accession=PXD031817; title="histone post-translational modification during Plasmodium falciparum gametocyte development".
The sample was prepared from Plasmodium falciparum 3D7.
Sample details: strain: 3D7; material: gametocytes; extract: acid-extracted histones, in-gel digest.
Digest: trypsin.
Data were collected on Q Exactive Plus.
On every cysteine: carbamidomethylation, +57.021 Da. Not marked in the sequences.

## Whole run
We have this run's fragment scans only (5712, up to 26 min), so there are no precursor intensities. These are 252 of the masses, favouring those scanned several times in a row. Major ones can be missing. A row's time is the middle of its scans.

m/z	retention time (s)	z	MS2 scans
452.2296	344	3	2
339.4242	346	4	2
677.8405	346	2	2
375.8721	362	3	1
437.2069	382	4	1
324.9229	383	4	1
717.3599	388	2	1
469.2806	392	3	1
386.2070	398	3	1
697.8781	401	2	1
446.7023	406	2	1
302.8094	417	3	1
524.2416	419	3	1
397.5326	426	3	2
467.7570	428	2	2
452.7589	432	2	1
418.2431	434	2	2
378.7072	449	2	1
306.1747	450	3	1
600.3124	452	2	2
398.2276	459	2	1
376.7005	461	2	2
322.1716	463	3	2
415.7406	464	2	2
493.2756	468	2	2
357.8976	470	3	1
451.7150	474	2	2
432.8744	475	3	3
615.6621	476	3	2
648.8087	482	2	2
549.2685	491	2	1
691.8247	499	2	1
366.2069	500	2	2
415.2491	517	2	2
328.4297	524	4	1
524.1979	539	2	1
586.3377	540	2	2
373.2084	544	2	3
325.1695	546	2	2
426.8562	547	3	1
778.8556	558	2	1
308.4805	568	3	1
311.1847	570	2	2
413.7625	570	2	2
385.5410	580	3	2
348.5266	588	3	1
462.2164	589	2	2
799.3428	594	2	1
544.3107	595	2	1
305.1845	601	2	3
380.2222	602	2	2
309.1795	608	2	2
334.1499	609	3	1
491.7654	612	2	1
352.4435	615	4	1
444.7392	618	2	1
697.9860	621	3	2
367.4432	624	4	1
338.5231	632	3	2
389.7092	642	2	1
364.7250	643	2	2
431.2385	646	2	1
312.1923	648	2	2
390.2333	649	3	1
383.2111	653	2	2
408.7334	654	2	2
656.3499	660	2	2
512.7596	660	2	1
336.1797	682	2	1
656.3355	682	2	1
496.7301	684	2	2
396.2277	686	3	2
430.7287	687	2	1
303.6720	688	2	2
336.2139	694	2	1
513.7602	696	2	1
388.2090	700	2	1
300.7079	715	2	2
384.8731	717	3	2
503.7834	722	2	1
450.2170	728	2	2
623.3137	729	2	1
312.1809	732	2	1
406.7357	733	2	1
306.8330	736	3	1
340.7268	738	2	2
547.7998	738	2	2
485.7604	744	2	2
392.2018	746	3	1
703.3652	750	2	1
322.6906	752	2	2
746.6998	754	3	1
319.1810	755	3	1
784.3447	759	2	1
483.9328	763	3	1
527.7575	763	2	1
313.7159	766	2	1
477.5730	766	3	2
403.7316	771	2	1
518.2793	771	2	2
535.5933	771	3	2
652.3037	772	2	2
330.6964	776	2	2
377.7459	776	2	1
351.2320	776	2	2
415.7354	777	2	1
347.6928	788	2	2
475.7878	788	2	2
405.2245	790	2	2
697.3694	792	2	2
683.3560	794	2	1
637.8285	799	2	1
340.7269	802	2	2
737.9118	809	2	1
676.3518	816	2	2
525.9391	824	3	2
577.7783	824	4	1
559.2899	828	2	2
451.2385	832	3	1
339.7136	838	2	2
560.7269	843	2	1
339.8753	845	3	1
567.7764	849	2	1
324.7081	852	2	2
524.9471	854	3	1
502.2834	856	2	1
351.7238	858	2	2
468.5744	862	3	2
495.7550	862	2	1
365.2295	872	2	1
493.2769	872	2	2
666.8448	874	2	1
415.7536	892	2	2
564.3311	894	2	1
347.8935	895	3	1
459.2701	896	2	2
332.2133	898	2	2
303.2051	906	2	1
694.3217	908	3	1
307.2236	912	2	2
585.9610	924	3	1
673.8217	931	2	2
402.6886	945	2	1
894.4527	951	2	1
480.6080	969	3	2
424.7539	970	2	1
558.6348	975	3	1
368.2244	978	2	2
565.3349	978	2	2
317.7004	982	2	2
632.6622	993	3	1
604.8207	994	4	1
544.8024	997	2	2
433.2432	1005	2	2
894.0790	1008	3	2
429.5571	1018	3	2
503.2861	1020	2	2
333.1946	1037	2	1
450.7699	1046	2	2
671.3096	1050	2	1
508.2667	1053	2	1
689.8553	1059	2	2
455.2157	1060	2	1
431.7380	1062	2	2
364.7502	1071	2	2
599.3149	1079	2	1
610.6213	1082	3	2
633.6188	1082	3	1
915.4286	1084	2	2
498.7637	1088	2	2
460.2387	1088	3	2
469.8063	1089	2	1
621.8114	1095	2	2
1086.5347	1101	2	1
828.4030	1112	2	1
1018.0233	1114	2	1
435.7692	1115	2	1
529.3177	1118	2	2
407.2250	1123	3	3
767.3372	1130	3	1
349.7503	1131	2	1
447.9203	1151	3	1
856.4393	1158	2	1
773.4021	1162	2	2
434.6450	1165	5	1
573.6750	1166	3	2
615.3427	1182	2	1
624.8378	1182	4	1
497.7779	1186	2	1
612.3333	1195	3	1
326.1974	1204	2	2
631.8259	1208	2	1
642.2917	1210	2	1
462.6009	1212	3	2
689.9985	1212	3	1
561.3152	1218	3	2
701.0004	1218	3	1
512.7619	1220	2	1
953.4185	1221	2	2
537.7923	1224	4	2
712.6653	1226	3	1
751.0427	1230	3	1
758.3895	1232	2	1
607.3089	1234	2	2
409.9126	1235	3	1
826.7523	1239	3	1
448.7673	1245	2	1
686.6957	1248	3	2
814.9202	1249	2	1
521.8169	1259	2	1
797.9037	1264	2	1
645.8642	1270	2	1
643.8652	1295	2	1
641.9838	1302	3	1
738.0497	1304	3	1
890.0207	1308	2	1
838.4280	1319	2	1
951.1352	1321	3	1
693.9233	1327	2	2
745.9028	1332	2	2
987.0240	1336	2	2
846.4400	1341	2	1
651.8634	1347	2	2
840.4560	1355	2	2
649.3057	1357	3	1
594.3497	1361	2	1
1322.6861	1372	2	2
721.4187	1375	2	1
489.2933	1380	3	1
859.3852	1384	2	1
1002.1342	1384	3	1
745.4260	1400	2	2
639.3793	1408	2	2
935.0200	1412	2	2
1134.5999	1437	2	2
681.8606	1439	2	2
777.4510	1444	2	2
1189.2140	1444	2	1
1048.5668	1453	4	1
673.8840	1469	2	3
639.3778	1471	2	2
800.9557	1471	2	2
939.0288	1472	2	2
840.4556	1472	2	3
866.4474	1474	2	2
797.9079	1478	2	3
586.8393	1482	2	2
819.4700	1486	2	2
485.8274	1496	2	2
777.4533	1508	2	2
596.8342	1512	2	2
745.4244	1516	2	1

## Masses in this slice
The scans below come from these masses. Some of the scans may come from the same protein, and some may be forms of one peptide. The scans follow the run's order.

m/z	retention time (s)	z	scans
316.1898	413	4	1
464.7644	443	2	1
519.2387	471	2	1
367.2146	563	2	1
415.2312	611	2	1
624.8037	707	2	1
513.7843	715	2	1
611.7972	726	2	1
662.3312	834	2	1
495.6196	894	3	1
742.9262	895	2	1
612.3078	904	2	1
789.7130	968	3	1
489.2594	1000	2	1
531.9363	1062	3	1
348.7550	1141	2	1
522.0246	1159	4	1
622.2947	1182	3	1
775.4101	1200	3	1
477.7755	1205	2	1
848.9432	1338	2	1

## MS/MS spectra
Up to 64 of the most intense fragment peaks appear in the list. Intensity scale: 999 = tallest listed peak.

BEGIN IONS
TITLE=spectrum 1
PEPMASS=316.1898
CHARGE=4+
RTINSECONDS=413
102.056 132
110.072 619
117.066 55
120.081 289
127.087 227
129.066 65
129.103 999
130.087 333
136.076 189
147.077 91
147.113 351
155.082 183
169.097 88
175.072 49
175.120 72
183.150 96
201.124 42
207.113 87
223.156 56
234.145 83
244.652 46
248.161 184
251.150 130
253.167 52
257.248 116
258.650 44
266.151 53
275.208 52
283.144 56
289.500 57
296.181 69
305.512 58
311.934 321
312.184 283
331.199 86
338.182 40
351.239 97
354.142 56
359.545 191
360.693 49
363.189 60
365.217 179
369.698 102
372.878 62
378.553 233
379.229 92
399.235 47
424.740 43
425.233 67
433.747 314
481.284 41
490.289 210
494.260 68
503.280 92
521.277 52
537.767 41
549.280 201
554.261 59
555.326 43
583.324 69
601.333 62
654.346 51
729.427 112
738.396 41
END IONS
ID: KGPLHLREPSK
Match probability: 99%
From: 60S ribosomal protein L13, putative (PF3D7_1004000, Q8IJZ7)
Fragment annotation: 102.056 is Imm-E, 110.072 is Imm-H, 127.087 is GP-CO internal, 129.103 is y1-H2O, 130.087 is y1-NH3, 147.113 is y1, 155.082 is GP internal, 169.097 is b2-NH3, 223.156 is LH-CO internal, 234.145 is y2, 251.150 is LH internal, 258.650 is b5-NH3^2+, 266.151 is b3-NH3, 289.500 is y7^3+, 311.934 is prec-NH3^4+, 312.184 is prec-NH3^4+ 13C, 331.199 is y3, 359.545 is y9^3+, 365.217 is y6^2+, 378.553 is y10^3+, 399.235 is LRE internal, 424.740 is y7-H2O^2+, 425.233 is y7-NH3^2+, 433.747 is y7^2+, 481.284 is y8-H2O^2+, 490.289 is y8^2+, 729.427 is y6

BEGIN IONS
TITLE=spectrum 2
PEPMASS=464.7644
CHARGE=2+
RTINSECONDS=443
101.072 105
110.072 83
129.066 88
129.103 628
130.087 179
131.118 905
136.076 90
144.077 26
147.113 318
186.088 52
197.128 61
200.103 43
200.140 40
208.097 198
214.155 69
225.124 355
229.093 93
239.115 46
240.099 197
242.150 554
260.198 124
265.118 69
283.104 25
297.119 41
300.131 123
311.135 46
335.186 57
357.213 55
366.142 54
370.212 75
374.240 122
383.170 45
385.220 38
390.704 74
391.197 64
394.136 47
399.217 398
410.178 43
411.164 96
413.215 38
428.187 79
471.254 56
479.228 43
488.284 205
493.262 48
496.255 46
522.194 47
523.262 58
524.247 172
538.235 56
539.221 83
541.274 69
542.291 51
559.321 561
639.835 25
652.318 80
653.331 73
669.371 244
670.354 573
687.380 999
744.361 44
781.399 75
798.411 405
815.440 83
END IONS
ID: LQQANNIK
Match probability: 99%
From: Uncharacterized protein (PF3D7_0927100, Q8I2N8)
Fragment annotation: 101.072 is Imm-Q, 129.103 is y1-H2O, 130.087 is y1-NH3, 147.113 is y1, 186.088 is AN internal, 200.103 is QA internal, 214.155 is a2, 225.124 is b2-NH3, 229.093 is NN internal, 242.150 is b2, 260.198 is y2, 300.131 is ANN internal, 357.213 is y3-NH3, 370.212 is b3, 374.240 is y3, 413.215 is ANNI internal, 428.187 is QANN internal, 471.254 is y4-NH3, 488.284 is y4, 542.291 is y5-NH3, 559.321 is y5, 670.354 is y6-NH3, 687.380 is y6, 798.411 is y7-NH3, 815.440 is y7

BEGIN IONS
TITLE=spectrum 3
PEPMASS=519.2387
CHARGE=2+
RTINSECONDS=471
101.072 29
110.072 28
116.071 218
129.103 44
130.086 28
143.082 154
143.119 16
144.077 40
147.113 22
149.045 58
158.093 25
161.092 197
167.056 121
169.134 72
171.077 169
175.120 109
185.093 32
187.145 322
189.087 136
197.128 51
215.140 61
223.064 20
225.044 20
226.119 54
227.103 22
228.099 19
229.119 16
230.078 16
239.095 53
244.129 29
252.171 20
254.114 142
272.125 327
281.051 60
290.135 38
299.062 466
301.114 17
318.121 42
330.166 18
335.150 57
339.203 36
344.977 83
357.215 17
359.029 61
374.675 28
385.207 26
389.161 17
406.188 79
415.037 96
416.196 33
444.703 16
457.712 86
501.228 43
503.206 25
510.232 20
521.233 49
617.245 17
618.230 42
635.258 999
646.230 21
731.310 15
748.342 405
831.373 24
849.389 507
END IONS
ID: STTIDNACR
Match probability: 99%
From: Uncharacterized protein (PF3D7_0927100, Q8I2N8)
Fragment annotation: 158.093 is y1-NH3, 161.092 is a2, 171.077 is b2-H2O, 175.120 is y1, 187.145 is TI-CO internal, 189.087 is b2, 197.128 is TI-H2O internal, 215.140 is TI internal, 229.119 is ID internal, 230.078 is DN internal, 272.125 is b3-H2O, 290.135 is b3, 301.114 is DNA internal, 318.121 is y2-NH3, 330.166 is TID internal, 335.150 is y2, 374.675 is y6^2+, 385.207 is b4-H2O, 389.161 is y3-NH3, 406.188 is y3, 416.196 is y7-H2O^2+, 503.206 is y4-NH3, 510.232 is prec-H2O^2+, 617.245 is y5-H2O, 618.230 is y5-NH3, 635.258 is y5, 731.310 is y6-NH3, 748.342 is y6, 831.373 is y7-H2O, 849.389 is y7

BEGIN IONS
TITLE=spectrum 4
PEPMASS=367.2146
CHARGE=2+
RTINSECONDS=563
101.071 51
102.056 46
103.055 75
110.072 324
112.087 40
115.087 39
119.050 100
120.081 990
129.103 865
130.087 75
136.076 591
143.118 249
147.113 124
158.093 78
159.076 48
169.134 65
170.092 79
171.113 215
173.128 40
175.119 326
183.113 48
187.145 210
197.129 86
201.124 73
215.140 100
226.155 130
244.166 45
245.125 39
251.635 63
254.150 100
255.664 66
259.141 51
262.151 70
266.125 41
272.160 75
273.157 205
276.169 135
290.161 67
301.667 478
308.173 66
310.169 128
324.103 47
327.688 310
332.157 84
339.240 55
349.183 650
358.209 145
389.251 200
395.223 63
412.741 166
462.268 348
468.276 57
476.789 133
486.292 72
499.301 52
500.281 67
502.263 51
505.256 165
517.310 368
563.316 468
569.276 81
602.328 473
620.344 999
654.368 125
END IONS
ID: LGTLSSR
Match probability: 95%
From: 60S ribosomal protein L13, putative (PF3D7_1004000, Q8IJZ7)
Fragment annotation: 112.087 is Imm-R-NH3, 143.118 is a2, 158.093 is y1-NH3, 159.076 is GT internal, 171.113 is b2, 173.128 is LS-CO internal, 175.119 is y1, 183.113 is LS-H2O internal, 187.145 is TL-CO internal, 197.129 is TL-H2O internal, 201.124 is LS internal, 215.140 is TL internal, 244.166 is a3, 245.125 is y2-NH3, 254.150 is b3-H2O, 262.151 is y2, 272.160 is b3, 273.157 is y5-H2O^2+, 301.667 is y6-H2O^2+, 332.157 is y3-NH3, 349.183 is y3, 358.209 is prec-H2O^2+, 462.268 is y4, 563.316 is y5, 602.328 is y6-H2O

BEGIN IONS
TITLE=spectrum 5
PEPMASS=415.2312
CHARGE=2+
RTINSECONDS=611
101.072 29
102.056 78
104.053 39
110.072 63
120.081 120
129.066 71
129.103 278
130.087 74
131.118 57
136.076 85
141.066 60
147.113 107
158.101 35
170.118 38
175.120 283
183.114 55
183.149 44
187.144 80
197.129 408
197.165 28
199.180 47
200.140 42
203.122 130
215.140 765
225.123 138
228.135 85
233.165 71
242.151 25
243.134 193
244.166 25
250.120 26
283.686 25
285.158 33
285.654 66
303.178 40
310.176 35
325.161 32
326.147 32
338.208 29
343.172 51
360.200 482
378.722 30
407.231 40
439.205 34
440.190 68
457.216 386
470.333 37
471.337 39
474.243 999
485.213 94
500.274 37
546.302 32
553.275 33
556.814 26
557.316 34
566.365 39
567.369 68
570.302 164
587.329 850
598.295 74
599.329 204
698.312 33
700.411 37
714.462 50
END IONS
ID: ELLNGQR
Match probability: 99%
From: 60S ribosomal protein L13, putative (PF3D7_1004000, Q8IJZ7)
Fragment annotation: 101.072 is Imm-Q, 102.056 is a1, 175.120 is y1, 200.140 is LN-CO internal, 215.140 is a2, 225.123 is b2-H2O, 228.135 is LN internal, 243.134 is b2, 285.158 is LNG internal, 285.654 is y5-NH3^2+, 303.178 is y2, 338.208 is b3-H2O, 343.172 is y3-NH3, 360.200 is y3, 457.216 is y4-NH3, 474.243 is y4, 570.302 is y5-NH3, 587.329 is y5, 700.411 is y6

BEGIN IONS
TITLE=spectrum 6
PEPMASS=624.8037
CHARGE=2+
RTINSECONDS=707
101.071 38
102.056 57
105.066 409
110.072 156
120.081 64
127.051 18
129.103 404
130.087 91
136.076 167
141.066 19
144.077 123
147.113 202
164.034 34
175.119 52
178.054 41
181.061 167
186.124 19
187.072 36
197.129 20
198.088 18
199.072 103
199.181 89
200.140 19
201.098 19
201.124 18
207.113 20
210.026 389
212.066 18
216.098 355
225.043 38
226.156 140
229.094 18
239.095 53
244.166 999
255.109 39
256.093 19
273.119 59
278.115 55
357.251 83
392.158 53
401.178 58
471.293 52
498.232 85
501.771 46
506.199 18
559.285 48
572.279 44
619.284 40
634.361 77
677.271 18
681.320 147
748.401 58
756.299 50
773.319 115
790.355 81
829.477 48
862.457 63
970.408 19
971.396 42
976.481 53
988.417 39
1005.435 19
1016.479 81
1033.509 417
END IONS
ID: SQGNNNYNIPK
Match probability: 99%
From: Uncharacterized protein (PF3D7_0323800, O97306)
Fragment annotation: 101.071 is Imm-Q, 129.103 is y1-H2O, 130.087 is y1-NH3, 136.076 is Imm-Y, 147.113 is y1, 198.088 is b2-H2O, 199.072 is b2-NH3, 201.098 is NN-CO internal, 216.098 is b2, 226.156 is y2-H2O, 229.094 is NN internal, 244.166 is y2, 255.109 is b3-H2O, 256.093 is b3-NH3, 273.119 is b3, 278.115 is NY internal, 357.251 is y3, 392.158 is NNY internal, 471.293 is y4, 506.199 is NNNY internal, 634.361 is y5, 748.401 is y6, 976.481 is y8, 988.417 is b9-NH3, 1005.435 is b9, 1016.479 is y9-NH3, 1033.509 is y9

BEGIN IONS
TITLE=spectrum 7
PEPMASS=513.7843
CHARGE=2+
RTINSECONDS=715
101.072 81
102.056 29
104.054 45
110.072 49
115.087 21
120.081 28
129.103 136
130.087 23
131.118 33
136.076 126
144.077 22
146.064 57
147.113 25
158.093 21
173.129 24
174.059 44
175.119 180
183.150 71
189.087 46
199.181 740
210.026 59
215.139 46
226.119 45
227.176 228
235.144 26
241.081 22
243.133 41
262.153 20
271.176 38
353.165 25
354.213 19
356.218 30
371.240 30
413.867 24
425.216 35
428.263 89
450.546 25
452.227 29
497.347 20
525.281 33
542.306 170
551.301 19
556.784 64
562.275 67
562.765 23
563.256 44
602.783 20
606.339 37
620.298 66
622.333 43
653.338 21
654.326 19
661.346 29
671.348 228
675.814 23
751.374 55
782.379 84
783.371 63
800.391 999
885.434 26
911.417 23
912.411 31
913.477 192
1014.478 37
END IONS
ID: IIEENGPVR
Match probability: 99%
From: Eukaryotic translation initiation factor 3 subunit I (PF3D7_0716800, Q8IBT2)
Fragment annotation: 102.056 is Imm-E, 158.093 is y1-NH3, 175.119 is y1, 199.181 is a2, 215.139 is IE-CO internal, 227.176 is b2, 243.133 is IE internal, 354.213 is y3-NH3, 356.218 is b3, 371.240 is y3, 428.263 is y4, 525.281 is y5-NH3, 542.306 is y5, 653.338 is y6-H2O, 654.326 is y6-NH3, 671.348 is y6, 782.379 is y7-H2O, 783.371 is y7-NH3, 800.391 is y7, 913.477 is y8

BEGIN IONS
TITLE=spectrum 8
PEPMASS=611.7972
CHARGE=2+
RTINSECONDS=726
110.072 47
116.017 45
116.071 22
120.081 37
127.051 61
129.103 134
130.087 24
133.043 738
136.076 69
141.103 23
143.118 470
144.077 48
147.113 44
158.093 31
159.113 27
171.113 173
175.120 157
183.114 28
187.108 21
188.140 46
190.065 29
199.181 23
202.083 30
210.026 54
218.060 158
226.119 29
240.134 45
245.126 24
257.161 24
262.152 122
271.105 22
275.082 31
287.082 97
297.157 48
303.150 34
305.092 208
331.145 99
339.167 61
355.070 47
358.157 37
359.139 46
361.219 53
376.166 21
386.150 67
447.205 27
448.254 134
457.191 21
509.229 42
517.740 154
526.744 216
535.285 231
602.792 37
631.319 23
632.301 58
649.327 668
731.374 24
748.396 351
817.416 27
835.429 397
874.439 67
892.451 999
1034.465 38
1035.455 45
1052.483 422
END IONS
ID: GLCGSVNSSVSR
Match probability: 99%
From: ATP synthase subunit gamma (PF3D7_1311300, Q8I6T7)
Fragment annotation: 133.043 is Imm-C(cam), 143.118 is a2, 158.093 is y1-NH3, 159.113 is SV-CO internal, 171.113 is b2, 175.120 is y1, 187.108 is SV internal, 190.065 is CG-CO internal, 202.083 is NS internal, 218.060 is CG internal, 245.126 is y2-NH3, 262.152 is y2, 287.082 is CGS-H2O internal, 303.150 is a3, 305.092 is CGS internal, 331.145 is b3, 361.219 is y3, 448.254 is y4, 457.191 is b5-H2O, 517.740 is y10-H2O^2+, 526.744 is y10^2+, 535.285 is y5, 602.792 is prec-H2O^2+, 631.319 is y6-H2O, 632.301 is y6-NH3, 649.327 is y6, 731.374 is y7-NH3, 748.396 is y7, 817.416 is y8-H2O, 835.429 is y8, 874.439 is y9-H2O, 892.451 is y9, 1034.465 is y10-H2O, 1035.455 is y10-NH3, 1052.483 is y10

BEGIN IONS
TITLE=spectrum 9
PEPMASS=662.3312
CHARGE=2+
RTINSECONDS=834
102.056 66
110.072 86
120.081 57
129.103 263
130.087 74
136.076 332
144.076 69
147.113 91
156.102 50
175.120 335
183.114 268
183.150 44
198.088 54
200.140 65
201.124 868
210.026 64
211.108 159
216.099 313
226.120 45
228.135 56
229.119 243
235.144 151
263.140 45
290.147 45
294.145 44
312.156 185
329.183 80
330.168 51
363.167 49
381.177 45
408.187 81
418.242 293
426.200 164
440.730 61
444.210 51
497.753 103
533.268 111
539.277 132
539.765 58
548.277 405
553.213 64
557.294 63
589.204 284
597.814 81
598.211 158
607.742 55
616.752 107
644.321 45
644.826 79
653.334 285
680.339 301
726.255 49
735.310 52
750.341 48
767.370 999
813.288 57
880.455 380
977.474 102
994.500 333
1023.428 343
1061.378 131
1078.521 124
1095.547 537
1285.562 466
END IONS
ID: EVTNLSFDKDR
Match probability: 99%
From: Eukaryotic translation initiation factor 3 subunit I (PF3D7_0716800, Q8IBT2)
Fragment annotation: 102.056 is a1, 120.081 is Imm-F, 175.120 is y1, 198.088 is TN-H2O internal, 200.140 is NL-CO internal, 201.124 is a2, 211.108 is b2-H2O, 216.099 is TN internal, 228.135 is NL internal, 229.119 is b2, 290.147 is y2, 312.156 is b3-H2O, 329.183 is TNL internal, 330.168 is b3, 418.242 is y3, 426.200 is b4-H2O, 440.730 is y7^2+, 444.210 is b4, 497.753 is y8^2+, 533.268 is y4, 539.765 is y9-NH3^2+, 548.277 is y9^2+, 557.294 is b5, 597.814 is y10^2+, 644.321 is b6, 680.339 is y5, 750.341 is y6-NH3, 767.370 is y6, 880.455 is y7, 977.474 is y8-NH3, 994.500 is y8, 1078.521 is y9-NH3, 1095.547 is y9

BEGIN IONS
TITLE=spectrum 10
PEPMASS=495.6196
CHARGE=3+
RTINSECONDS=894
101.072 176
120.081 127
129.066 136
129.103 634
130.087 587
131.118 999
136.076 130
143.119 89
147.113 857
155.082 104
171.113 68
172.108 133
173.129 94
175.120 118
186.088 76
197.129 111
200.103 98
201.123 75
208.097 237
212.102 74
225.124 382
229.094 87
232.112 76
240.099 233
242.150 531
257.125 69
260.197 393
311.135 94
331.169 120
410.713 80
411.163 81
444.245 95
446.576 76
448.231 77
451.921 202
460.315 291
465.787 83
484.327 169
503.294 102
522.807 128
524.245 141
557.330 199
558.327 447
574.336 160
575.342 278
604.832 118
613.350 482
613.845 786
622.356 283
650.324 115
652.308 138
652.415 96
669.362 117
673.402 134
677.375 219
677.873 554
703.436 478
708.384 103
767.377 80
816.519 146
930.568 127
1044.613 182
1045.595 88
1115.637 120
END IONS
Compared with scan 2, the neutral mass is about 556.32 Da heavier. The peaks in common include that scan's b2, y1 and y2. Shifted by that mass: that scan's y3 to 930.568 (y8 here), y4 to 1044.613 (y9 here), y5 to 1115.637 (y10 here).
ID: LQQANNIKDSLIK
Match probability: 99%
From: Uncharacterized protein (PF3D7_0927100, Q8I2N8)
Fragment annotation: 101.072 is Imm-Q, 129.103 is y1-H2O, 130.087 is y1-NH3, 147.113 is y1, 172.108 is QA-CO internal, 173.129 is SL-CO internal, 186.088 is AN internal, 200.103 is QA internal, 201.123 is SL internal, 225.124 is b2-NH3, 229.094 is NN internal, 242.150 is b2, 257.125 is QQ internal, 260.197 is y2, 444.245 is IKDS internal, 460.315 is y4, 465.787 is y8^2+, 522.807 is y9^2+, 557.330 is y5-H2O, 558.327 is y10^2+, 575.342 is y5, 613.350 is y11-H2O^2+, 613.845 is y11-NH3^2+, 622.356 is y11^2+, 652.308 is b6-NH3, 677.375 is y12-H2O^2+, 677.873 is y12-NH3^2+, 703.436 is y6, 816.519 is y7, 930.568 is y8, 1044.613 is y9, 1115.637 is y10

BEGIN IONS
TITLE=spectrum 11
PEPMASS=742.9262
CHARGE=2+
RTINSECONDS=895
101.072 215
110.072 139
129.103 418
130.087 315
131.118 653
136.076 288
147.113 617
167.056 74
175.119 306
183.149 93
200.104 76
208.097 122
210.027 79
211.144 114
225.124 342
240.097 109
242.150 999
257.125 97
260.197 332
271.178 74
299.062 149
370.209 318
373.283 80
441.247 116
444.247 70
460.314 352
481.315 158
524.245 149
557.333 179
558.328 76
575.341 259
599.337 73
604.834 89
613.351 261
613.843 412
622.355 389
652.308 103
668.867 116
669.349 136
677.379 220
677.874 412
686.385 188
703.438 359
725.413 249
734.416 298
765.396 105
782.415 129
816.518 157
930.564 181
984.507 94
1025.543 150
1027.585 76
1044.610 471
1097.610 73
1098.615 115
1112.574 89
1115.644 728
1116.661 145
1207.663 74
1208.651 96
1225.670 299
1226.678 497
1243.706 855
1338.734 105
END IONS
Same neutral mass as scan 10, in a different charge state and at about the same time. Shared peaks include that scan's y5, y6, y7, y8, y9, y10, y10^2+ and y11^2+.
ID: LQQANNIKDSLIK
Match probability: 99%
From: Uncharacterized protein (PF3D7_0927100, Q8I2N8)
Fragment annotation: 101.072 is Imm-Q, 129.103 is y1-H2O, 130.087 is y1-NH3, 147.113 is y1, 200.104 is QA internal, 225.124 is b2-NH3, 242.150 is b2, 257.125 is QQ internal, 260.197 is y2, 370.209 is b3, 373.283 is y3, 441.247 is b4, 444.247 is IKDS internal, 460.314 is y4, 557.333 is y5-H2O, 558.328 is y10^2+, 575.341 is y5, 613.351 is y11-H2O^2+, 613.843 is y11-NH3^2+, 622.355 is y11^2+, 652.308 is b6-NH3, 677.379 is y12-H2O^2+, 677.874 is y12-NH3^2+, 686.385 is y12^2+, 703.438 is y6, 734.416 is prec-NH3^2+, 765.396 is b7-NH3, 782.415 is b7, 816.518 is y7, 930.564 is y8, 1025.543 is b9, 1027.585 is y9-NH3, 1044.610 is y9, 1098.615 is y10-NH3, 1112.574 is b10, 1115.644 is y10, 1226.678 is y11-NH3, 1243.706 is y11, 1338.734 is b12

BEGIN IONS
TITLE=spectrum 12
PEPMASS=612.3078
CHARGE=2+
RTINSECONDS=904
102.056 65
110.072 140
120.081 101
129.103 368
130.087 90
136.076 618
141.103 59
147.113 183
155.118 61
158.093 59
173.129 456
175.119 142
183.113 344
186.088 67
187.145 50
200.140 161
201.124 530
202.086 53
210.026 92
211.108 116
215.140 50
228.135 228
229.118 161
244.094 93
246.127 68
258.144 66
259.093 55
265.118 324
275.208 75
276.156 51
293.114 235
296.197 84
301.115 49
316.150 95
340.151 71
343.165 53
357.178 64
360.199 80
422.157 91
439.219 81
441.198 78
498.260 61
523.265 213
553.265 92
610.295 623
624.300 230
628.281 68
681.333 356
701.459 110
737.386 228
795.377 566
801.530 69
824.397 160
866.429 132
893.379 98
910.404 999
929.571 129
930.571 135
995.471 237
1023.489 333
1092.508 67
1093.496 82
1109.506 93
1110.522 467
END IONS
ID: ISIDNASYNAR
Match probability: 99%
From: Calmodulin (PF3D7_1246400, Q8I4W8)
Fragment annotation: 136.076 is Imm-Y, 158.093 is y1-NH3, 173.129 is a2, 175.119 is y1, 183.113 is b2-H2O, 186.088 is NA internal, 201.124 is b2, 229.118 is ID internal, 296.197 is b3-H2O, 301.115 is DNA internal, 316.150 is SID internal, 343.165 is IDN internal, 360.199 is y3, 523.265 is y4, 610.295 is y5, 681.333 is y6, 795.377 is y7, 893.379 is y8-NH3, 910.404 is y8, 1023.489 is y9, 1092.508 is y10-H2O, 1093.496 is y10-NH3, 1110.522 is y10

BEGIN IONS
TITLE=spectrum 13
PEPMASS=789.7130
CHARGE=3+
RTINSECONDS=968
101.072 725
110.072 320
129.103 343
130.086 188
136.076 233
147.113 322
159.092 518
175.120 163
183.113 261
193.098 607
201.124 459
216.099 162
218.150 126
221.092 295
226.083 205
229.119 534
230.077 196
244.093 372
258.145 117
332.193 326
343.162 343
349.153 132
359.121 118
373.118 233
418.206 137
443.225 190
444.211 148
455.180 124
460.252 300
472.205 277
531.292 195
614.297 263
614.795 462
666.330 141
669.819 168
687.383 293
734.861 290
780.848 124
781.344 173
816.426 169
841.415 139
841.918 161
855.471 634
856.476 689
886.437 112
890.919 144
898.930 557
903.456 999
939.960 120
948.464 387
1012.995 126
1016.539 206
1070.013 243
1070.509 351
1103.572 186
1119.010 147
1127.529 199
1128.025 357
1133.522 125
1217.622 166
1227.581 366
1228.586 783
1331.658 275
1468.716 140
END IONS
ID: LDNEVDNVHNNSISENIQNAK
Match probability: 99%
From: Uncharacterized protein (PF3D7_0323800, O97306)
Fragment annotation: 101.072 is Imm-Q, 110.072 is Imm-H, 129.103 is y1-H2O, 130.086 is y1-NH3, 147.113 is y1, 201.124 is a2, 216.099 is NE-CO internal, 218.150 is y2, 226.083 is NE-H2O internal, 229.119 is b2, 230.077 is DN internal, 244.093 is NE internal, 332.193 is y3, 343.162 is b3, 359.121 is DNE internal, 443.225 is y4-NH3, 444.211 is a4, 455.180 is b4-NH3, 460.252 is y4, 472.205 is b4, 666.330 is y12^2+, 687.383 is y6, 734.861 is y13^2+, 816.426 is y7, 841.415 is y15^2+, 841.918 is y15^2+ 13C, 886.437 is y8-NH3, 898.930 is y16^2+, 903.456 is y8, 939.960 is y17-NH3^2+, 948.464 is y17^2+, 1012.995 is y18^2+, 1016.539 is y9, 1070.013 is y19^2+, 1070.509 is y19^2+ 13C, 1103.572 is y10, 1119.010 is y20-NH3^2+, 1127.529 is y20^2+, 1128.025 is y20^2+ 13C, 1217.622 is y11, 1331.658 is y12, 1468.716 is y13
Likely co-fragmented peptide: GYQPCDPQVIQDR/2 at m/z 788.37, with 175.120 is y1, 221.092 is b2, 349.153 is b3, 418.206 is y3, 531.292 is y4, 855.471 is y7, 1227.581 is y10

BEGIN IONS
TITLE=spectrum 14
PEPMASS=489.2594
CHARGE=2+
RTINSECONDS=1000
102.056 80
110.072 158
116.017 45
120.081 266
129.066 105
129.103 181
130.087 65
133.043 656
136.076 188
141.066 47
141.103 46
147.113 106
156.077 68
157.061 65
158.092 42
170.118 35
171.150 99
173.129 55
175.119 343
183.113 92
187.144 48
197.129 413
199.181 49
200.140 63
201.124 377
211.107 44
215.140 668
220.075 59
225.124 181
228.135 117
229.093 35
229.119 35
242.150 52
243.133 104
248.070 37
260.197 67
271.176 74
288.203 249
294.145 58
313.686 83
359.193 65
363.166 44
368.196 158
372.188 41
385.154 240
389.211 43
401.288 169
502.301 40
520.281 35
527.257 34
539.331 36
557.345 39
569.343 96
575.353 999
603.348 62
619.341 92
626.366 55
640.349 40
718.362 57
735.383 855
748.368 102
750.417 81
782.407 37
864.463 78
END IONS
ID: ELCSSILR
Match probability: 99%
From: ATP synthase subunit delta, mitochondrial, putative (PF3D7_1147700, Q8IHP4)
Fragment annotation: 102.056 is a1, 133.043 is Imm-C(cam), 158.092 is y1-NH3, 173.129 is SI-CO internal, 175.119 is y1, 183.113 is SI-H2O internal, 201.124 is SI internal, 215.140 is a2, 220.075 is CS-CO internal, 225.124 is b2-H2O, 243.133 is b2, 248.070 is CS internal, 271.176 is y2-NH3, 288.203 is y2, 359.193 is y6-H2O^2+, 368.196 is y6^2+, 385.154 is b3-H2O, 401.288 is y3, 557.345 is y5-H2O, 575.353 is y5, 718.362 is y6-NH3, 735.383 is y6

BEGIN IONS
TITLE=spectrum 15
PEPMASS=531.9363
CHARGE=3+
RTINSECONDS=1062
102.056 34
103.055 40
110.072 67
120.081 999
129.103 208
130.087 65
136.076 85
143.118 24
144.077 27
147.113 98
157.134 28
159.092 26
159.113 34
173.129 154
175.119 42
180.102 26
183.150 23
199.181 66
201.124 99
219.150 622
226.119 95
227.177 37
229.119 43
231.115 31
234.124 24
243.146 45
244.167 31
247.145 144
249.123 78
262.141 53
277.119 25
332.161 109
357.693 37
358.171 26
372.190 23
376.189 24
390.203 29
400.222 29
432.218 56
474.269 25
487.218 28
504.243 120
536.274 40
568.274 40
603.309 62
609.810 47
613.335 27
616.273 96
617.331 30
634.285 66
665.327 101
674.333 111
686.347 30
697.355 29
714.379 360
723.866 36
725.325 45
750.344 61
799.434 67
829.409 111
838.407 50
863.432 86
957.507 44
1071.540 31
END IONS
ID: FVEFNKDPLNQDK
Match probability: 99%
From: Eukaryotic translation initiation factor 3 subunit I (PF3D7_0716800, Q8IBT2)
Fragment annotation: 102.056 is Imm-E, 120.081 is Imm-F, 129.103 is y1-H2O, 130.087 is y1-NH3, 147.113 is y1, 201.124 is VE-CO internal, 219.150 is a2, 229.119 is VE internal, 243.146 is NK internal, 247.145 is b2, 249.123 is EF-CO internal, 262.141 is y2, 277.119 is EF internal, 357.693 is y6^2+, 358.171 is NKD internal, 372.190 is y3-H2O, 376.189 is b3, 390.203 is y3, 487.218 is y4-NH3, 504.243 is y4, 536.274 is y9^2+, 568.274 is PLNQD internal, 609.810 is y10^2+, 617.331 is y5, 665.327 is y11-H2O^2+, 674.333 is y11^2+, 697.355 is y6-NH3, 714.379 is y6, 723.866 is y12^2+, 829.409 is y7, 957.507 is y8, 1071.540 is y9

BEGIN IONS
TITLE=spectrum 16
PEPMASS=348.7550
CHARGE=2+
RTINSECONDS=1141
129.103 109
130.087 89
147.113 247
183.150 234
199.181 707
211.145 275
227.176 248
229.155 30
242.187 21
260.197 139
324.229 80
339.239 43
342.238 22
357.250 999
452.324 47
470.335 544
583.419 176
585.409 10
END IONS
ID: none found

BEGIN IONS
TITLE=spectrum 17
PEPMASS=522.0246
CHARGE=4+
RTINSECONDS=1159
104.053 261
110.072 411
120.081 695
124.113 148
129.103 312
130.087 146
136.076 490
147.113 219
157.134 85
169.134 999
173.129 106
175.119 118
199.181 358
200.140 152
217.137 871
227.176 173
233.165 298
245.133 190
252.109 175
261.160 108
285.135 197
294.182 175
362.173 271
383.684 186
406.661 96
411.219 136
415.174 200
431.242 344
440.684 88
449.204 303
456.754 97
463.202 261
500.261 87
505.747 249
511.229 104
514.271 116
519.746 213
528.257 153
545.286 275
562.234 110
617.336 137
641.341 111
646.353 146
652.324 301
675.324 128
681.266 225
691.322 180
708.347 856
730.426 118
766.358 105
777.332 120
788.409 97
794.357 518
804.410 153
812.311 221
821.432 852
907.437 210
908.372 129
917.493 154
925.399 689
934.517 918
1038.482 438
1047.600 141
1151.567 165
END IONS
ID: IMNNNHSNIIIIYNHFK
Match probability: 99%
From: ATP synthase subunit gamma (PF3D7_1311300, Q8I6T7)
Fragment annotation: 104.053 is Imm-M, 110.072 is Imm-H, 120.081 is Imm-F, 129.103 is y1-H2O, 130.087 is y1-NH3, 136.076 is Imm-Y, 147.113 is y1, 199.181 is II-CO internal, 217.137 is a2, 227.176 is II internal, 245.133 is b2, 252.109 is NH internal, 285.135 is HF internal, 294.182 is y2, 411.219 is y6^2+, 415.174 is YNH internal, 431.242 is y3, 463.202 is b8^2+, 511.229 is b9-NH3^2+, 519.746 is b9^2+, 528.257 is y4-NH3, 545.286 is y4, 691.322 is y5-NH3, 708.347 is y5, 804.410 is y6-NH3, 821.432 is y6, 908.372 is b8-NH3, 917.493 is y7-NH3, 925.399 is b8, 934.517 is y7, 1038.482 is b9, 1047.600 is y8, 1151.567 is b10

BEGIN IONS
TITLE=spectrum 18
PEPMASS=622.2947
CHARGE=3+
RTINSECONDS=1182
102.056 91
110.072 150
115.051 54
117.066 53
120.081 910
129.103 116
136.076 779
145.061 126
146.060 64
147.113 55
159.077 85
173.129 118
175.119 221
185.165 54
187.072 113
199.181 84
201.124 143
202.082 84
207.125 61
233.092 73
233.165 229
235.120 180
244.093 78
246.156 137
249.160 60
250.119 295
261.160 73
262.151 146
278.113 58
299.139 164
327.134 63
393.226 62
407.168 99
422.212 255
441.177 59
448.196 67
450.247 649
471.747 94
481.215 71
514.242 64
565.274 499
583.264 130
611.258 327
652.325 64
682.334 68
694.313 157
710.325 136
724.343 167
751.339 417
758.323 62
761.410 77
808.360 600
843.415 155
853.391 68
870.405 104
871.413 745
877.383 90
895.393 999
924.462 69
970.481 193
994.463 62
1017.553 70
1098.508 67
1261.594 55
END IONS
ID: FLPHGDGFVSGGEDGFAR
Match probability: 99%
From: Eukaryotic translation initiation factor 3 subunit I (PF3D7_0716800, Q8IBT2)
Fragment annotation: 102.056 is Imm-E, 110.072 is Imm-H, 115.051 is GG internal, 117.066 is SG-CO internal, 120.081 is Imm-F, 145.061 is SG internal, 159.077 is GE-CO internal, 175.119 is y1, 187.072 is GE internal, 202.082 is SGG internal, 207.125 is PH-CO internal, 233.165 is a2, 235.120 is PH internal, 244.093 is GGE internal, 246.156 is y2, 261.160 is b2, 393.226 is y3, 407.168 is PHGD internal, 448.196 is y9^2+, 450.247 is y4, 565.274 is y5, 611.258 is PHGDGF internal, 694.313 is y6, 724.343 is b7, 751.339 is y7, 808.360 is y8, 843.415 is a8, 871.413 is b8, 877.383 is y9-H2O, 895.393 is y9, 970.481 is b9, 994.463 is y10

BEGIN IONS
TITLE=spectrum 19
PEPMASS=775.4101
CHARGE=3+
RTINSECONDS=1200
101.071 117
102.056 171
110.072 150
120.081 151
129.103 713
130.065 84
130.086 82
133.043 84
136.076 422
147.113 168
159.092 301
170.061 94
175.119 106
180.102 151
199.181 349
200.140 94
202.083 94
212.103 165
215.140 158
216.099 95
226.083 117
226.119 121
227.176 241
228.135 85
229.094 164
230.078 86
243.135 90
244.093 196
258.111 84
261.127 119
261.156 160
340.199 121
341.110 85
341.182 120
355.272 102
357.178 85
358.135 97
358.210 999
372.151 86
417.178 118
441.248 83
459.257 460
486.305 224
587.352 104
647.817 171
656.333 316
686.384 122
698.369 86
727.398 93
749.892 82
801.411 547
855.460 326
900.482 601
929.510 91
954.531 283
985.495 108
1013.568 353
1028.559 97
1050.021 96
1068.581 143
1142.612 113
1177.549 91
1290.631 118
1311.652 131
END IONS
ID: KLLENEQVNNELVDNITPNK
Match probability: 99%
From: ATP synthase subunit gamma (PF3D7_1311300, Q8I6T7)
Fragment annotation: 101.071 is Imm-Q, 102.056 is Imm-E, 129.103 is y1-H2O, 130.086 is y1-NH3, 147.113 is y1, 199.181 is LL-CO internal, 200.140 is QV-CO internal, 202.083 is DN-CO internal, 212.103 is PN internal, 215.140 is IT internal, 216.099 is EN-CO internal, 226.083 is EN-H2O internal, 227.176 is LL internal, 228.135 is QV internal, 229.094 is NN internal, 230.078 is DN internal, 243.135 is LE internal, 244.093 is EN internal, 258.111 is EQ internal, 261.156 is y2, 340.199 is y3-H2O, 341.182 is y3-NH3, 355.272 is b3, 357.178 is LEN internal, 358.135 is NNE internal, 358.210 is y3, 372.151 is NEQ internal, 441.248 is y4-H2O, 459.257 is y4, 647.817 is b11-NH3^2+, 656.333 is b11^2+, 686.384 is y6, 727.398 is b6, 801.411 is y7, 855.460 is b7, 900.482 is y8, 954.531 is b8, 1013.568 is y9, 1068.581 is b9, 1142.612 is y10, 1311.652 is b11

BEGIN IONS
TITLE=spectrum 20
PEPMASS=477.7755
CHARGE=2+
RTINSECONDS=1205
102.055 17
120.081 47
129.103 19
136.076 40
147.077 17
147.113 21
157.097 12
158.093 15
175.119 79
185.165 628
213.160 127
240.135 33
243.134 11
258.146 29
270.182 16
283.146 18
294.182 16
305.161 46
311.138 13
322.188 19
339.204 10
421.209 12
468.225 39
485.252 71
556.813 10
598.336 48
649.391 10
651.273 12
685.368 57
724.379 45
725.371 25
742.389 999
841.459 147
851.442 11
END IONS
ID: LVGSIYFR
Match probability: 99%
From: Uncharacterized protein (PF3D7_0927100, Q8I2N8)
Fragment annotation: 120.081 is Imm-F, 129.103 is VG-CO internal, 136.076 is Imm-Y, 157.097 is VG internal, 158.093 is y1-NH3, 175.119 is y1, 185.165 is a2, 213.160 is b2, 240.135 is GSI-H2O internal, 258.146 is GSI internal, 270.182 is b3, 283.146 is YF-CO internal, 305.161 is y2-NH3, 311.138 is YF internal, 322.188 is y2, 339.204 is b4-H2O, 421.209 is GSIY internal, 468.225 is y3-NH3, 485.252 is y3, 598.336 is y4, 685.368 is y5, 724.379 is y6-H2O, 742.389 is y6, 841.459 is y7

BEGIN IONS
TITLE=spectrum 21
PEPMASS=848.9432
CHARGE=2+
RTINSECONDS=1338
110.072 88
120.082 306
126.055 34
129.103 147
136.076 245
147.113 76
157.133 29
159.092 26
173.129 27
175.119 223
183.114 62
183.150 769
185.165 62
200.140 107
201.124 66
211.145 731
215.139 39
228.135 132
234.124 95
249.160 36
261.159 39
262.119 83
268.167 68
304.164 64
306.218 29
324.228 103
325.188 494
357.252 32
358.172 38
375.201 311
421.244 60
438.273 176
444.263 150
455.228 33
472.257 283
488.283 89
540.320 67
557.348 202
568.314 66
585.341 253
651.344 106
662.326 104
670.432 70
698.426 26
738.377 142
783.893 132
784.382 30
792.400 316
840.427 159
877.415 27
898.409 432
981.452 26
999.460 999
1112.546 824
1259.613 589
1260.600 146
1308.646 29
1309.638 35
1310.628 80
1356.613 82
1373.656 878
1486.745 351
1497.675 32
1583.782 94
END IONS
ID: IPINFLTCSYIAER
Match probability: 99%
From: ATP synthase subunit gamma (PF3D7_1311300, Q8I6T7)
Fragment annotation: 120.082 is Imm-F, 136.076 is Imm-Y, 175.119 is y1, 183.150 is a2, 200.140 is IN-CO internal, 211.145 is b2, 215.139 is LT internal, 228.135 is IN internal, 234.124 is NF-CO internal, 261.159 is FL internal, 262.119 is NF internal, 304.164 is y2, 306.218 is b3-H2O, 324.228 is b3, 325.188 is PIN internal, 358.172 is y3-NH3, 375.201 is y3, 421.244 is b4-NH3, 438.273 is b4, 472.257 is PINF internal, 488.283 is y4, 557.348 is a5, 568.314 is b5-NH3, 585.341 is b5, 651.344 is y5, 670.432 is a6, 698.426 is b6, 738.377 is y6, 783.893 is y13-NH3^2+, 792.400 is y13^2+, 840.427 is prec-NH3^2+, 898.409 is y7, 981.452 is y8-H2O, 999.460 is y8, 1112.546 is y9, 1259.613 is y10, 1373.656 is y11, 1486.745 is y12, 1583.782 is y13

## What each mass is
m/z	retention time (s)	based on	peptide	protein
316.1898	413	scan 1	KGPLHLREPSK	60S ribosomal protein L13, putative (Q8IJZ7)
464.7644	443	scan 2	LQQANNIK	Uncharacterized protein (Q8I2N8)
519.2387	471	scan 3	STTIDNACR	Uncharacterized protein (Q8I2N8)
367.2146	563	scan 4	LGTLSSR	60S ribosomal protein L13, putative (Q8IJZ7)
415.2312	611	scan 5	ELLNGQR	60S ribosomal protein L13, putative (Q8IJZ7)
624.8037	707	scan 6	SQGNNNYNIPK	Uncharacterized protein (O97306)
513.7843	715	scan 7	IIEENGPVR	Eukaryotic translation initiation factor 3 subunit I (Q8IBT2)
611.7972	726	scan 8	GLCGSVNSSVSR	ATP synthase subunit gamma (Q8I6T7)
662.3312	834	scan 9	EVTNLSFDKDR	Eukaryotic translation initiation factor 3 subunit I (Q8IBT2)
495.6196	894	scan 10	LQQANNIKDSLIK	Uncharacterized protein (Q8I2N8)
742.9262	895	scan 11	LQQANNIKDSLIK	Uncharacterized protein (Q8I2N8)
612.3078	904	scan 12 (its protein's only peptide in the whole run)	ISIDNASYNAR	Calmodulin (Q8I4W8) (rests on one peptide)
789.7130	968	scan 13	LDNEVDNVHNNSISENIQNAK	Uncharacterized protein (O97306)
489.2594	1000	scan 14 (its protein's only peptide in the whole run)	ELCSSILR	ATP synthase subunit delta, mitochondrial, putative (Q8IHP4) (rests on one peptide)
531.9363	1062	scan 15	FVEFNKDPLNQDK	Eukaryotic translation initiation factor 3 subunit I (Q8IBT2)
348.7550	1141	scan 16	no label	-
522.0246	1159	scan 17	IMNNNHSNIIIIYNHFK	ATP synthase subunit gamma (Q8I6T7)
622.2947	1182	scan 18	FLPHGDGFVSGGEDGFAR	Eukaryotic translation initiation factor 3 subunit I (Q8IBT2)
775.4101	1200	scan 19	KLLENEQVNNELVDNITPNK	ATP synthase subunit gamma (Q8I6T7)
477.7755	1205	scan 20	LVGSIYFR	Uncharacterized protein (Q8I2N8)
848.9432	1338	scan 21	IPINFLTCSYIAER	ATP synthase subunit gamma (Q8I6T7)

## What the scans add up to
- Scans 1, 4 and 5: 3 peptides of 60S ribosomal protein L13, putative (PF3D7_1004000, Q8IJZ7). These scans cover residues 25-31, 67-77 and 137-143 of its 202 residues.
- Scans 2, 3, 10, 11 and 20: 4 peptides of Uncharacterized protein (PF3D7_0927100, Q8I2N8). These scans cover residues 105-121 and 154-166 of its 192 residues.
- Scans 6 and 13: 2 peptides of Uncharacterized protein (PF3D7_0323800, O97306). These scans cover residues 835-855 and 872-882 of its 977 residues.
- Scans 7, 9, 15 and 18: 4 peptides of Eukaryotic translation initiation factor 3 subunit I (PF3D7_0716800, Q8IBT2). These scans cover residues 88-109, 186-196 and 296-313 of its 327 residues.
- Scans 8, 17, 19 and 21: 4 peptides of ATP synthase subunit gamma (PF3D7_1311300, Q8I6T7). These scans cover residues 105-116, 120-139 and 171-201 of its 311 residues.